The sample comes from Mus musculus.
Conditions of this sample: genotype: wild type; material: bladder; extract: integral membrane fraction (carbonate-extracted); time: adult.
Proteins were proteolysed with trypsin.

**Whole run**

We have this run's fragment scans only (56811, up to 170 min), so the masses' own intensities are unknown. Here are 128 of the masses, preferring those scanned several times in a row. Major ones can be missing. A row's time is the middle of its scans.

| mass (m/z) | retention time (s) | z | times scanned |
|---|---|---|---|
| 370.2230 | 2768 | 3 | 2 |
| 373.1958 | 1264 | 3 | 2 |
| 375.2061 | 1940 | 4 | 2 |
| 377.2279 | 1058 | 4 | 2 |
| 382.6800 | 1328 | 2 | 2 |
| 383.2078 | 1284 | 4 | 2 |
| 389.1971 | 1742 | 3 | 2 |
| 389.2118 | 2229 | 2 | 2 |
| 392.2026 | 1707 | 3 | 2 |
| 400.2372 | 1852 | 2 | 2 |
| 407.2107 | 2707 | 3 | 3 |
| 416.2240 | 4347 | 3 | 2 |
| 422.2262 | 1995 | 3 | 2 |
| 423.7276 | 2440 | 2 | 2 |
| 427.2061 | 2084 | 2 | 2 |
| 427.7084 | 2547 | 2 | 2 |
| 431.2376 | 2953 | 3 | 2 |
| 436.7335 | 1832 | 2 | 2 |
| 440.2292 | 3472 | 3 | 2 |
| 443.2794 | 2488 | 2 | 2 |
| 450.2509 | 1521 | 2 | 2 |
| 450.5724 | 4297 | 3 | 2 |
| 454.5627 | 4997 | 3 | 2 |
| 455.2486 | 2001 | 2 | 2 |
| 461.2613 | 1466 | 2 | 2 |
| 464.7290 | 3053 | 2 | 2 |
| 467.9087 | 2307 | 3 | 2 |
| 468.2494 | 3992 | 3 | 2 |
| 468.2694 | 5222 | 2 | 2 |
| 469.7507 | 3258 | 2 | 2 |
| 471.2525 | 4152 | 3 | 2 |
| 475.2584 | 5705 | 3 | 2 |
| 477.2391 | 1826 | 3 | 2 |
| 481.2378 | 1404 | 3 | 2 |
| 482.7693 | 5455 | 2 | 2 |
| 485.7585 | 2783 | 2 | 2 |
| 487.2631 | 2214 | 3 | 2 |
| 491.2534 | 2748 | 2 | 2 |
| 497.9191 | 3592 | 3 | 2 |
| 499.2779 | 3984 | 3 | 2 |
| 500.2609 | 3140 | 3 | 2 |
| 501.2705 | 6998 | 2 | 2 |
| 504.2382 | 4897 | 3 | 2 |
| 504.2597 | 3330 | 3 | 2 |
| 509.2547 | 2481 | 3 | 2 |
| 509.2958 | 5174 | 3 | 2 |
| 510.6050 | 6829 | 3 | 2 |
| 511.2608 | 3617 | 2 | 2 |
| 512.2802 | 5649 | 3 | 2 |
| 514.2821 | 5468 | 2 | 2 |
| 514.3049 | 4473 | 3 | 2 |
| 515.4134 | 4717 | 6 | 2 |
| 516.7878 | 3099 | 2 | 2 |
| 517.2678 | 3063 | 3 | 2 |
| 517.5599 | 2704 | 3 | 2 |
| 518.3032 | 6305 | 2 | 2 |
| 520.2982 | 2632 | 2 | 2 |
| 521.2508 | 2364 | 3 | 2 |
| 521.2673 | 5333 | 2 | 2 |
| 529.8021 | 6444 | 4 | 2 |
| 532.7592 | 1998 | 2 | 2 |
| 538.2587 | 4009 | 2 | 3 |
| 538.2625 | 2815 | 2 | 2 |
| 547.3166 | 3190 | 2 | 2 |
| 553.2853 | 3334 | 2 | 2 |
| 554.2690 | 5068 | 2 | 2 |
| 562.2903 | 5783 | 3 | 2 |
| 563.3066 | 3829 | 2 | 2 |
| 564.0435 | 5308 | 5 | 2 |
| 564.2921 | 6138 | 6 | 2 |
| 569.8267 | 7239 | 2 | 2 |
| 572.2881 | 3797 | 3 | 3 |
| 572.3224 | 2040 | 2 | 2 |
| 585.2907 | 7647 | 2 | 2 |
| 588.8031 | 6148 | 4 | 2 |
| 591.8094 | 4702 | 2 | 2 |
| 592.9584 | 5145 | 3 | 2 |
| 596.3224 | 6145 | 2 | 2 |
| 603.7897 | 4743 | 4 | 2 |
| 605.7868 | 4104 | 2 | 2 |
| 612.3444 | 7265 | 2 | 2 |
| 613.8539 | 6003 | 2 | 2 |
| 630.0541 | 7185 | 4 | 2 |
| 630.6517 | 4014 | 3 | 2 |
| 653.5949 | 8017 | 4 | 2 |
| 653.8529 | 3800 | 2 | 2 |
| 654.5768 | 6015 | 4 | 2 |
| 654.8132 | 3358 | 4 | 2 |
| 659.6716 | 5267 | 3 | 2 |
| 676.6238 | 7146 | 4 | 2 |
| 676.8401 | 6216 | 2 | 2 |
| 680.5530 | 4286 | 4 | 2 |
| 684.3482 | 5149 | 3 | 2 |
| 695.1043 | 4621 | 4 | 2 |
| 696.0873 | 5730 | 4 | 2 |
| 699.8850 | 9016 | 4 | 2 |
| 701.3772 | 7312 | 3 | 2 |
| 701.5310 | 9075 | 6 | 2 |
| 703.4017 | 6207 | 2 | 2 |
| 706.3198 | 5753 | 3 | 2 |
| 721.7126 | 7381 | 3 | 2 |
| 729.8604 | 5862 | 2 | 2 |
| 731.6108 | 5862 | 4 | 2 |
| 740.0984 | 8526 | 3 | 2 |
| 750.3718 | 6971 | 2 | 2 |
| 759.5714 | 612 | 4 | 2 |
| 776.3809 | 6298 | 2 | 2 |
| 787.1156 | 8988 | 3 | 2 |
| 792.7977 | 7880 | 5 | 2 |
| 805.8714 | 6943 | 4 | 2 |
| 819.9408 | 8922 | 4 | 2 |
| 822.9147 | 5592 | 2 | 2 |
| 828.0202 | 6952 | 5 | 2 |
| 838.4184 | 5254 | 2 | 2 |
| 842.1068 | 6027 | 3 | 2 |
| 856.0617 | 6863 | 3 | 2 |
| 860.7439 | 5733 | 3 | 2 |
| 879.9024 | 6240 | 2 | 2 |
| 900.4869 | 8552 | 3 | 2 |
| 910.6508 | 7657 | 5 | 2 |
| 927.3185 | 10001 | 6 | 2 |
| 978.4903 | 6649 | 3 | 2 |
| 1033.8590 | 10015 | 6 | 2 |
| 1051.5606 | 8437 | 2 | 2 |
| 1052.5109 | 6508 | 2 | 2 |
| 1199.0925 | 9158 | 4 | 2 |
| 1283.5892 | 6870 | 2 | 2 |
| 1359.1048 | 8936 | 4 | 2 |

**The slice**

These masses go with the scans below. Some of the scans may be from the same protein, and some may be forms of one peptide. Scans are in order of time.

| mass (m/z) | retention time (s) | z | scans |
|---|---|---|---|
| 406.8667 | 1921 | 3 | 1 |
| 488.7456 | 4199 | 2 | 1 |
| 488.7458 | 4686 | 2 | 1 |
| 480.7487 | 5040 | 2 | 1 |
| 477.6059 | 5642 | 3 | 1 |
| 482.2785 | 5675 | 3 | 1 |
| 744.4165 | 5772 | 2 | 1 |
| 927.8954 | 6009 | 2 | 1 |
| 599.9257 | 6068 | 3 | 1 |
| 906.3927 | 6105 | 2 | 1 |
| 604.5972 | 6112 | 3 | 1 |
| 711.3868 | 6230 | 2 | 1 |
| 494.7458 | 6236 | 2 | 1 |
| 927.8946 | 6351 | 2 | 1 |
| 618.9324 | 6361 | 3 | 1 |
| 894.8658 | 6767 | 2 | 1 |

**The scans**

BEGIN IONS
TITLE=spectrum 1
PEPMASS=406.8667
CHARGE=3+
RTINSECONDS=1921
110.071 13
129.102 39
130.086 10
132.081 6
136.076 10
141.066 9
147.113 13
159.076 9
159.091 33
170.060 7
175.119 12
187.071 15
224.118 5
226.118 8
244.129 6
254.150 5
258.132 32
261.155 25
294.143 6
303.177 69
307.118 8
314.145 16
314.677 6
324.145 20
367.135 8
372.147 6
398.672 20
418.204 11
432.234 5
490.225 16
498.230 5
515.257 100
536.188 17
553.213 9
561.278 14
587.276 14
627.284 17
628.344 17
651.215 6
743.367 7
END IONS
Annotation: 490.225 -> y4, 561.278 -> b4, 587.276 -> y5, 175.119 -> y1, 294.143 -> y5++, 432.234 -> b3
Plausible peptides: {"RFQEAPEEGR": "good"}
From: Flavin-containing monooxygenase 5 (Fmo5, P97872)

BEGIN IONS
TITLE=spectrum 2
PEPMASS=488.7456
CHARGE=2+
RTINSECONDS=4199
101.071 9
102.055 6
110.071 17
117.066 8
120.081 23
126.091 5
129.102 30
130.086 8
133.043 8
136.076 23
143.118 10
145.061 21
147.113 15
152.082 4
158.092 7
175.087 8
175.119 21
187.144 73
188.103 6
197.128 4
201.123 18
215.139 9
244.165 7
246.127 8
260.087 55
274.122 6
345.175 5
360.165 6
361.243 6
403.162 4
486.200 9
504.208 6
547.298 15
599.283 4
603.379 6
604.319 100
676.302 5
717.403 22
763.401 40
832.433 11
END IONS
Annotation: 604.319 -> y5, 260.087 -> b3, 717.403 -> y6, 175.119 -> y1, 145.061 -> b2, 547.298 -> y4, 832.433 -> y7, 117.066 -> a2, 158.092 -> y1-NH3, 360.165 -> y2-NH3
Plausible peptides: {"SGDIGGLW[+15.9949]R": "fair"}
From: Flavin-containing monooxygenase 5 (Fmo5, P97872), if the peptide is right

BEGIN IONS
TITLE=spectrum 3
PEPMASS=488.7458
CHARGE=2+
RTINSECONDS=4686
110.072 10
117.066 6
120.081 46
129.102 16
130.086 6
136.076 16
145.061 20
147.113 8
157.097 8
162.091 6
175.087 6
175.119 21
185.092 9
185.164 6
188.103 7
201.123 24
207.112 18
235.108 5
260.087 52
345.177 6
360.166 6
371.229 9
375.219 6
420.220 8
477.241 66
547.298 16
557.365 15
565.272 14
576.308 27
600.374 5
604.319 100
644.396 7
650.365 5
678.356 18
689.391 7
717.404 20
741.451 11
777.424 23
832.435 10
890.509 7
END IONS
Annotation: 604.319 -> y5, 260.087 -> b3, 175.119 -> y1, 145.061 -> b2, 717.404 -> y6, 547.298 -> y4, 832.435 -> y7, 117.066 -> a2, 360.166 -> y2-NH3
Plausible peptides: {"SGDIGGLW[+15.9949]R": "fair"}
From: Flavin-containing monooxygenase 5 (Fmo5, P97872), if the peptide is right

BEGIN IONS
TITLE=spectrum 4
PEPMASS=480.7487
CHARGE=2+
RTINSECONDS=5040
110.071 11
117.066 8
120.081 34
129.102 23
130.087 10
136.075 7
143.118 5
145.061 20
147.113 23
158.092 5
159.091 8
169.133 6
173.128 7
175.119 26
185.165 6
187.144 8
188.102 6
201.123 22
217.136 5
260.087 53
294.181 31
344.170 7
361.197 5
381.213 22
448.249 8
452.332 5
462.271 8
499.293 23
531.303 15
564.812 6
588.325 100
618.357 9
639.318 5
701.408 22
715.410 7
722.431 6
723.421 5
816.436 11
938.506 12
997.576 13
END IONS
Annotation: 588.325 -> y5, 260.087 -> b3, 175.119 -> y1, 701.408 -> y6, 145.061 -> b2, 531.303 -> y4, 816.436 -> y7, 117.066 -> a2, 159.091 -> immonium W, 344.170 -> y2-NH3, 158.092 -> y1-NH3, 361.197 -> y2
Plausible peptides: {"SGDIGGLWR": "firm"}
From: Flavin-containing monooxygenase 5 (Fmo5, P97872)

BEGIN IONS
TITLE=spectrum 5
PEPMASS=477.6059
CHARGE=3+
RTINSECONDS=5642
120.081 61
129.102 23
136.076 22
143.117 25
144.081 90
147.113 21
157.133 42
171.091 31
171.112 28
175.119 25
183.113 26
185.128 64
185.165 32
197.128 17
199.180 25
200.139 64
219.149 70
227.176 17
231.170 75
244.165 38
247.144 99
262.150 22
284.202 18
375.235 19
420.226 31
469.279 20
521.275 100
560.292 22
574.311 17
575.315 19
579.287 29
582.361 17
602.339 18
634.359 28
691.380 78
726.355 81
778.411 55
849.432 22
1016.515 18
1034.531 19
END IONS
Annotation: 521.275 -> y4, 691.380 -> y6, 185.128 -> b2, 778.411 -> y7, 157.133 -> a2, 420.226 -> y3, 634.359 -> y5, 129.102 -> y1-H2O, 147.113 -> y1, 1034.531 -> y11, 1016.515 -> y11-H2O, 574.311 -> y12++, 582.361 -> b7
Plausible peptides: {"IAVIGAGASGLTC[+57.0215]IK": "firm"}
From: Flavin-containing monooxygenase 5 (Fmo5, P97872)

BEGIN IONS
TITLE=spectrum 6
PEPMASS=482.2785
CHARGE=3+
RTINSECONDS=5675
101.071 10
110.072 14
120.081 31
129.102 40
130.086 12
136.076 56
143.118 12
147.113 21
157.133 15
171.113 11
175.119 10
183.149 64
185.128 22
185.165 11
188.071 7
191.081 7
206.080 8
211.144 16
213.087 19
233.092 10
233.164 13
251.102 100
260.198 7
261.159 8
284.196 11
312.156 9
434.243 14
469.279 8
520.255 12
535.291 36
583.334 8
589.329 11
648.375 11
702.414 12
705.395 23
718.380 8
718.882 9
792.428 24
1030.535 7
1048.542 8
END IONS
Relative to scan 5, this peptide measures about 14.02 Da heavier. Shared peaks include scan 5's b2 and y1. Shifted by that mass: that scan's y3 to 434.243, y4 to 535.291, y5 to 648.375, y6 to 705.395, y7 to 792.428.
Annotation: 129.102 -> y1-H2O, 535.291 -> y4, 792.428 -> y7, 705.395 -> y6, 185.128 -> b2, 147.113 -> y1, 157.133 -> a2, 434.243 -> y3, 130.086 -> y1-NH3, 648.375 -> y5, 284.196 -> b3, 1048.542 -> y11, 260.198 -> y2, 1030.535 -> y11-H2O
Plausible peptides: {"IAVIGAGASGLTC[+71.0371]IK": "good"}
From: Flavin-containing monooxygenase 5 (Fmo5, P97872)

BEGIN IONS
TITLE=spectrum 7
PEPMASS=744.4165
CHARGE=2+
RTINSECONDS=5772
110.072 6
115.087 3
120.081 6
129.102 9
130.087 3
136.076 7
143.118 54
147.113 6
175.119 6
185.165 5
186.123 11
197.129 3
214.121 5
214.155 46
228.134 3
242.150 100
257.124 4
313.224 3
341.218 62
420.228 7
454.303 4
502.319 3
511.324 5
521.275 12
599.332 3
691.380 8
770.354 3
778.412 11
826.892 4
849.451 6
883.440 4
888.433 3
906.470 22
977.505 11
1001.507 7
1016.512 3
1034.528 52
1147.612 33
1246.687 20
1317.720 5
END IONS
Compared with scan 5, the neutral mass is about 57.02 Da heavier. Shared peaks include that scan's y1, y3, y4, y6, y7 and y11. Shifted by that mass: that scan's b2 to 242.150.
Annotation: 242.150 -> b2, 341.218 -> b3, 143.118 -> a1, 1034.528 -> y11, 214.155 -> a2, 1147.612 -> y12, 906.470 -> y9, 1246.687 -> y13, 521.275 -> y4, 778.412 -> y7, 977.505 -> y10, 129.102 -> y1-H2O, 691.380 -> y6, 420.228 -> y3, 147.113 -> y1, 849.451 -> y8, 511.324 -> b5, 1317.720 -> y14, 454.303 -> b4, 257.124 -> int GAGA, 130.087 -> y1-NH3, 1016.512 -> y11-H2O, 313.224 -> a3
Plausible peptides: {"[+57.0215]-IAVIGAGASGLTC[+57.0215]IK": "good"}
From: Flavin-containing monooxygenase 5 (Fmo5, P97872)

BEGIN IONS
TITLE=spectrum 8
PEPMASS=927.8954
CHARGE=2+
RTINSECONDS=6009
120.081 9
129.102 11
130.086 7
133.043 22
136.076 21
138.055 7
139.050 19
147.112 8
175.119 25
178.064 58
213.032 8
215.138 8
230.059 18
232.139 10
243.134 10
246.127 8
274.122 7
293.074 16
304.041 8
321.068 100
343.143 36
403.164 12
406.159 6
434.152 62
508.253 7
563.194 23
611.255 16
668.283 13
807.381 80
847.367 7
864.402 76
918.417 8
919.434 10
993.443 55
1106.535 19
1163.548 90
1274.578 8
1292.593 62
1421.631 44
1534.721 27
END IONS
Annotation: 321.068 -> b2, 1163.548 -> y9, 864.402 -> y6, 434.152 -> b3, 1292.593 -> y10, 993.443 -> y7, 1421.631 -> y11, 1534.721 -> y12, 175.119 -> y1, 563.194 -> b4, 133.043 -> a1, 1106.535 -> y8, 293.074 -> a2, 668.283 -> y4, 403.164 -> int C[+57.0215]LE, 243.134 -> int LE, 120.081 -> immonium F, 246.127 -> int C[+57.0215]L-CO, 215.138 -> int LE-CO, 1274.578 -> y10-H2O, 274.122 -> int C[+57.0215]L, 847.367 -> y6-NH3, 508.253 -> y3, 406.159 -> a3
Plausible peptides: {"C[+57.0215]C[+57.0215]LEEGLEPVC[+57.0215]FE[+57.0215]R": "fair"}
From: Flavin-containing monooxygenase 5 (Fmo5, P97872), if the peptide is right

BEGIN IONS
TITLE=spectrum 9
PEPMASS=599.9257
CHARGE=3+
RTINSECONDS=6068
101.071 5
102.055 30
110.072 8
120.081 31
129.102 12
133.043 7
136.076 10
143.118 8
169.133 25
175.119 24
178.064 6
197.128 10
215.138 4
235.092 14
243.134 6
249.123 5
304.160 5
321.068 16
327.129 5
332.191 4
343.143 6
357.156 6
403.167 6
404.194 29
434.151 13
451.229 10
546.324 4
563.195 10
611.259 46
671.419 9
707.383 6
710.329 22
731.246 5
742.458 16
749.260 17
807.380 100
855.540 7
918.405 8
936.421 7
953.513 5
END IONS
Annotation: 807.380 -> y6, 611.259 -> y4, 120.081 -> immonium F, 102.055 -> immonium E, 404.194 -> y6++, 169.133 -> int PV-CO, 175.119 -> y1, 710.329 -> y5, 749.260 -> b6, 321.068 -> b2, 434.151 -> b3, 197.128 -> int PV, 451.229 -> y3, 563.195 -> b4, 918.405 -> y7-H2O, 936.421 -> y7, 133.043 -> a1, 403.167 -> int C[+57.0215]LE, 243.134 -> int LE, 357.156 -> int PVC[+57.0215], 304.160 -> y2, 731.246 -> b6-H2O, 215.138 -> int LE-CO
Plausible peptides: {"C[+57.0215]C[+57.0215]LEEGLEPVC[+57.0215]FER": "firm"}
From: Flavin-containing monooxygenase 5 (Fmo5, P97872)

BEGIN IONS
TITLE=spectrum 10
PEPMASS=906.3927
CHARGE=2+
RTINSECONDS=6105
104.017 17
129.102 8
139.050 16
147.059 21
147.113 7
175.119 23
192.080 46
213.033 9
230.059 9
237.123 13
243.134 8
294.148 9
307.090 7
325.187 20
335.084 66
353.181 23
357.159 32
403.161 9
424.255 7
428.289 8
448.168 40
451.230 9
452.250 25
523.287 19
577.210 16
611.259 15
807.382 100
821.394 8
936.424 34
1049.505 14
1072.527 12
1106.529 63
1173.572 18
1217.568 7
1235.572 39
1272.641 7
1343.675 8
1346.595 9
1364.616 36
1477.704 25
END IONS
Against scan 9, the neutral mass is about 14.02 Da heavier. Recurring here: that scan's y1, y3, y4, y6 and y7. Shifted by that mass: that scan's b2 to 335.084, b3 to 448.168, b4 to 577.210.
Annotation: 807.382 -> y6, 335.084 -> b2, 1106.529 -> y9, 448.168 -> b3, 1235.572 -> y10, 1364.616 -> y11, 936.424 -> y7, 357.159 -> int PVC[+57.0215], 1477.704 -> y12, 175.119 -> y1, 147.059 -> a1, 577.210 -> b4, 611.259 -> y4, 1049.505 -> y8, 451.230 -> y3, 1346.595 -> y11-H2O, 403.161 -> int C[+57.0215]LE, 243.134 -> int LE, 307.090 -> a2, 1217.568 -> y10-H2O
Plausible peptides: {"C[+71.0371]C[+57.0215]LEEGLEPVC[+57.0215]FER": "good"}
From: Flavin-containing monooxygenase 5 (Fmo5, P97872)

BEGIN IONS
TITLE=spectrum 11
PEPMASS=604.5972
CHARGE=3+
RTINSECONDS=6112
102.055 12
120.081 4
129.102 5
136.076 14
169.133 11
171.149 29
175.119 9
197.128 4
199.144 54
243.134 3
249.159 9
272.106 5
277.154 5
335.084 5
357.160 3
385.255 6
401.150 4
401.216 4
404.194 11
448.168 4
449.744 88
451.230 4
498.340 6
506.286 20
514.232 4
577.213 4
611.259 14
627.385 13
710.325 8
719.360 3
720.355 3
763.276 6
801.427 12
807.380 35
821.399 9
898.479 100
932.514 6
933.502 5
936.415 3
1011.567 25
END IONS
Same neutral mass as scan 10, at another charge and at about the same time. Recurring here: that scan's b2, b3, b4, y1, y3, y4, y6 and y7.
Annotation: 807.380 -> y6, 611.259 -> y4, 102.055 -> immonium E, 404.194 -> y6++, 175.119 -> y1, 710.325 -> y5, 763.276 -> b6, 335.084 -> b2, 448.168 -> b3, 451.230 -> y3, 577.213 -> b4, 120.081 -> immonium F, 936.415 -> y7
Plausible peptides: {"C[+71.0371]C[+57.0215]LEEGLEPVC[+57.0215]FER": "good"}
From: Flavin-containing monooxygenase 5 (Fmo5, P97872)

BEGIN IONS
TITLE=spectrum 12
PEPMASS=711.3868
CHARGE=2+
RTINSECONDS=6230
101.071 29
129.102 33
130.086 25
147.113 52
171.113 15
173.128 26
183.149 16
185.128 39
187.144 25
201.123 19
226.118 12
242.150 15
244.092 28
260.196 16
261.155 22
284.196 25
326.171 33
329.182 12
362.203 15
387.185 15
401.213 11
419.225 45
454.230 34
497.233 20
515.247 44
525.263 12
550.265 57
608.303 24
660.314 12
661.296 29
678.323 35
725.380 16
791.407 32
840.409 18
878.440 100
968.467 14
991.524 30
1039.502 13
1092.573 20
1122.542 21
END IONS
Annotation: 147.113 -> y1, 185.128 -> b2, 129.102 -> y1-H2O, 130.086 -> y1-NH3, 284.196 -> b3, 840.409 -> y8, 260.196 -> y2, 242.150 -> int IGA, 968.467 -> y10, 329.182 -> int ASGL
Plausible peptides: {"IAVIGAGASGLTC[+47.9847]IK": "speculative"}
From: Flavin-containing monooxygenase 5 (Fmo5, P97872), if the peptide is right

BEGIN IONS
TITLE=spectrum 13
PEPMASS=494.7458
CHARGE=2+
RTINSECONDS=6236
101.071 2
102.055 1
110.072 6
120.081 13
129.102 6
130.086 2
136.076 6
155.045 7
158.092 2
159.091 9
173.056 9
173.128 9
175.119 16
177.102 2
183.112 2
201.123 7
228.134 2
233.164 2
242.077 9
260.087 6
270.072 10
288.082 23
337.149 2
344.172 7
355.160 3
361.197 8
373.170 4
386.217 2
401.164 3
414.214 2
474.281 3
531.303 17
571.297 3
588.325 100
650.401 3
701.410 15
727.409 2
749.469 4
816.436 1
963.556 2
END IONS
Against scan 4, this peptide measures about 27.99 Da heavier. The peaks in common include scan 4's y1, y2, y4, y5, y6 and y7. Moved by the same mass: scan 4's b2 to 173.056, b3 to 288.082.
Annotation: 588.325 -> y5, 288.082 -> b3, 531.303 -> y4, 175.119 -> y1, 701.410 -> y6, 270.072 -> b3-H2O, 159.091 -> immonium W, 173.056 -> b2, 361.197 -> y2, 344.172 -> y2-NH3, 155.045 -> b2-H2O, 260.087 -> a3, 373.170 -> a4, 474.281 -> y3, 401.164 -> b4, 571.297 -> y5-NH3, 158.092 -> y1-NH3, 228.134 -> int IGG, 414.214 -> int GGLW, 816.436 -> y7
Plausible peptides: {"[+27.9949]-SGDIGGLWR": "fair", "S[+27.9949]GDIGGLWR": "speculative"}
The doubt is over which residue is modified.
From: Flavin-containing monooxygenase 5 (Fmo5, P97872)

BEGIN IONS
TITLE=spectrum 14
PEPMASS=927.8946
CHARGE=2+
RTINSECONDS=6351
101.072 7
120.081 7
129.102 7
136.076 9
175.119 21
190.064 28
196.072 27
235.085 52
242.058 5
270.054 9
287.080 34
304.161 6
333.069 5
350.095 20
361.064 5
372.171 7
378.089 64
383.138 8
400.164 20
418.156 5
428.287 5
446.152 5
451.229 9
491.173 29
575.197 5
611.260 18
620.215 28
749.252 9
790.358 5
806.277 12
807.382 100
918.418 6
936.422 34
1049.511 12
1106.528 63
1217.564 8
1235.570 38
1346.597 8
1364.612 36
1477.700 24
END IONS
Against scan 9, this peptide measures about 57.02 Da heavier. The peaks in common include scan 9's y1, y2, y3, y4, y6 and y7. Moved by the same mass: that scan's b2 to 378.089, b3 to 491.173, b4 to 620.215, b6 to 806.277.
Annotation: 807.382 -> y6, 378.089 -> b2, 1106.528 -> y9, 1235.570 -> y10, 1364.612 -> y11, 936.422 -> y7, 491.173 -> b3, 620.215 -> b4, 190.064 -> a1, 1477.700 -> y12, 175.119 -> y1, 350.095 -> a2, 611.260 -> y4, 806.277 -> b6, 1049.511 -> y8, 749.252 -> b5, 451.229 -> y3, 1217.564 -> y10-H2O, 1346.597 -> y11-H2O, 120.081 -> immonium F, 304.161 -> y2, 918.418 -> y7-H2O, 790.358 -> y6-NH3
Plausible peptides: {"[+57.0215]-C[+57.0215]C[+57.0215]LEEGLEPVC[+57.0215]FER": "good"}
From: Flavin-containing monooxygenase 5 (Fmo5, P97872)

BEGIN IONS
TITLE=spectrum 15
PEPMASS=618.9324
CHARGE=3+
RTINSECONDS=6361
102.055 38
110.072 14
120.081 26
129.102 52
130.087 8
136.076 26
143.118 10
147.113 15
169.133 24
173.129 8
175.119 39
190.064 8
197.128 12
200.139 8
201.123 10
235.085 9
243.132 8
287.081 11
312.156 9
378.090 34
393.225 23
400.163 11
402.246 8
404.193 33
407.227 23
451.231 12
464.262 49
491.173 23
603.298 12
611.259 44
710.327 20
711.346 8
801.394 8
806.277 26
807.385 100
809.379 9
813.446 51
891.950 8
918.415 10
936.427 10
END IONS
Same neutral mass as scan 14, at another charge and at about the same time. The peaks in common include that scan's b2, b3, b6, y1, y3, y4, y6 and y7.
Annotation: 807.385 -> y6, 611.259 -> y4, 175.119 -> y1, 102.055 -> immonium E, 378.090 -> b2, 404.193 -> y6++, 806.277 -> b6, 120.081 -> immonium F, 169.133 -> int PV-CO, 491.173 -> b3, 710.327 -> y5, 197.128 -> int PV, 451.231 -> y3, 936.427 -> y7, 918.415 -> y7-H2O, 190.064 -> a1, 243.132 -> int LE
Plausible peptides: {"[+57.0215]-C[+57.0215]C[+57.0215]LEEGLEPVC[+57.0215]FER": "good"}
From: Flavin-containing monooxygenase 5 (Fmo5, P97872)

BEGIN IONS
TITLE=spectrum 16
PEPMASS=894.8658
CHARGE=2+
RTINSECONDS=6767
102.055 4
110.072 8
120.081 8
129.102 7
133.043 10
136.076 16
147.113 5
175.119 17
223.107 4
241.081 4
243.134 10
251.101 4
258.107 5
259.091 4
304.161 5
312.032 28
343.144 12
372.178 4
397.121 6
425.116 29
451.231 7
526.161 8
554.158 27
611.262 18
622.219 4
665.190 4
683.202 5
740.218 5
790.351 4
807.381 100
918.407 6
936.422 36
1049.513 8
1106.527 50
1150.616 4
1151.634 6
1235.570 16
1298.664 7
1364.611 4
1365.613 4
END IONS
Against scan 9, the neutral mass is about 9.04 Da lighter. Shared peaks include scan 9's y1, y2, y3, y4, y6 and y7. Shifted by that mass: scan 9's b2 to 312.032, b3 to 425.116, b4 to 554.158, b6 to 740.218.
Annotation: 807.381 -> y6, 1106.527 -> y9, 936.422 -> y7, 425.116 -> b3, 312.032 -> b2, 554.158 -> b4, 611.262 -> y4, 175.119 -> y1, 1235.570 -> y10, 243.134 -> int LE, 133.043 -> immonium C(cam), 526.161 -> a4, 120.081 -> immonium F, 1049.513 -> y8, 451.231 -> y3, 397.121 -> a3, 918.407 -> y7-H2O, 304.161 -> y2, 740.218 -> b6, 683.202 -> b5, 102.055 -> immonium E, 1365.613 -> y11 isotope, 1364.611 -> y11, 241.081 -> int EE-H2O, 372.178 -> int LEE, 259.091 -> int EE, 665.190 -> b5-H2O, 790.351 -> y6-NH3
Plausible peptides: {"C[+47.9847]C[+57.0215]LEEGLEPVC[+57.0215]FER": "good"}
From: Flavin-containing monooxygenase 5 (Fmo5, P97872)

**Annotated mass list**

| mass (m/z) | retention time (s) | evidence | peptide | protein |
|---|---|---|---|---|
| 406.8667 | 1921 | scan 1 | RFQEAPEEGR | Fmo5 |
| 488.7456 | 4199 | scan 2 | SGDIGGLW[+15.9949]R (uncertain) | Fmo5, if the peptide is right |
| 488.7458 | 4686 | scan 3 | SGDIGGLW[+15.9949]R (uncertain) | Fmo5, if the peptide is right |
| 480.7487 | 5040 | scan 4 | SGDIGGLWR | Fmo5 |
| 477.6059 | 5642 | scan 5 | IAVIGAGASGLTC[+57.0215]IK | Fmo5 |
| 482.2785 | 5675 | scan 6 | IAVIGAGASGLTC[+71.0371]IK | Fmo5 |
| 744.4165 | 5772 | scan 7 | [+57.0215]-IAVIGAGASGLTC[+57.0215]IK | Fmo5 |
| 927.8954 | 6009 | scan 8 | C[+57.0215]C[+57.0215]LEEGLEPVC[+57.0215]FE[+57.0215]R (uncertain) | Fmo5, if the peptide is right |
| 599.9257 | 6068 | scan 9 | C[+57.0215]C[+57.0215]LEEGLEPVC[+57.0215]FER | Fmo5 |
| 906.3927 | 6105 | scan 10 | C[+71.0371]C[+57.0215]LEEGLEPVC[+57.0215]FER | Fmo5 |
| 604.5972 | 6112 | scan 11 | C[+71.0371]C[+57.0215]LEEGLEPVC[+57.0215]FER | Fmo5 |
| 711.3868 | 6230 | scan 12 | IAVIGAGASGLTC[+47.9847]IK (only a guess) | Fmo5, if the peptide is right |
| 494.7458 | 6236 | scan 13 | [+27.9949]-SGDIGGLWR (site uncertain) | Fmo5 |
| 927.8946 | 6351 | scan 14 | [+57.0215]-C[+57.0215]C[+57.0215]LEEGLEPVC[+57.0215]FER | Fmo5 |
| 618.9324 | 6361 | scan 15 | [+57.0215]-C[+57.0215]C[+57.0215]LEEGLEPVC[+57.0215]FER | Fmo5 |
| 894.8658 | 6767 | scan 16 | C[+47.9847]C[+57.0215]LEEGLEPVC[+57.0215]FER | Fmo5 |

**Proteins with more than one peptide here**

- Scans 1, 4, 5, 6, 7, 9, 10, 11, 13, 14, 15 and 16: 4 peptides of Flavin-containing monooxygenase 5 (Fmo5, P97872). These scans cover residues 6-52 of its 533 residues. Scans 2, 3, 8 and 12 may belong here too.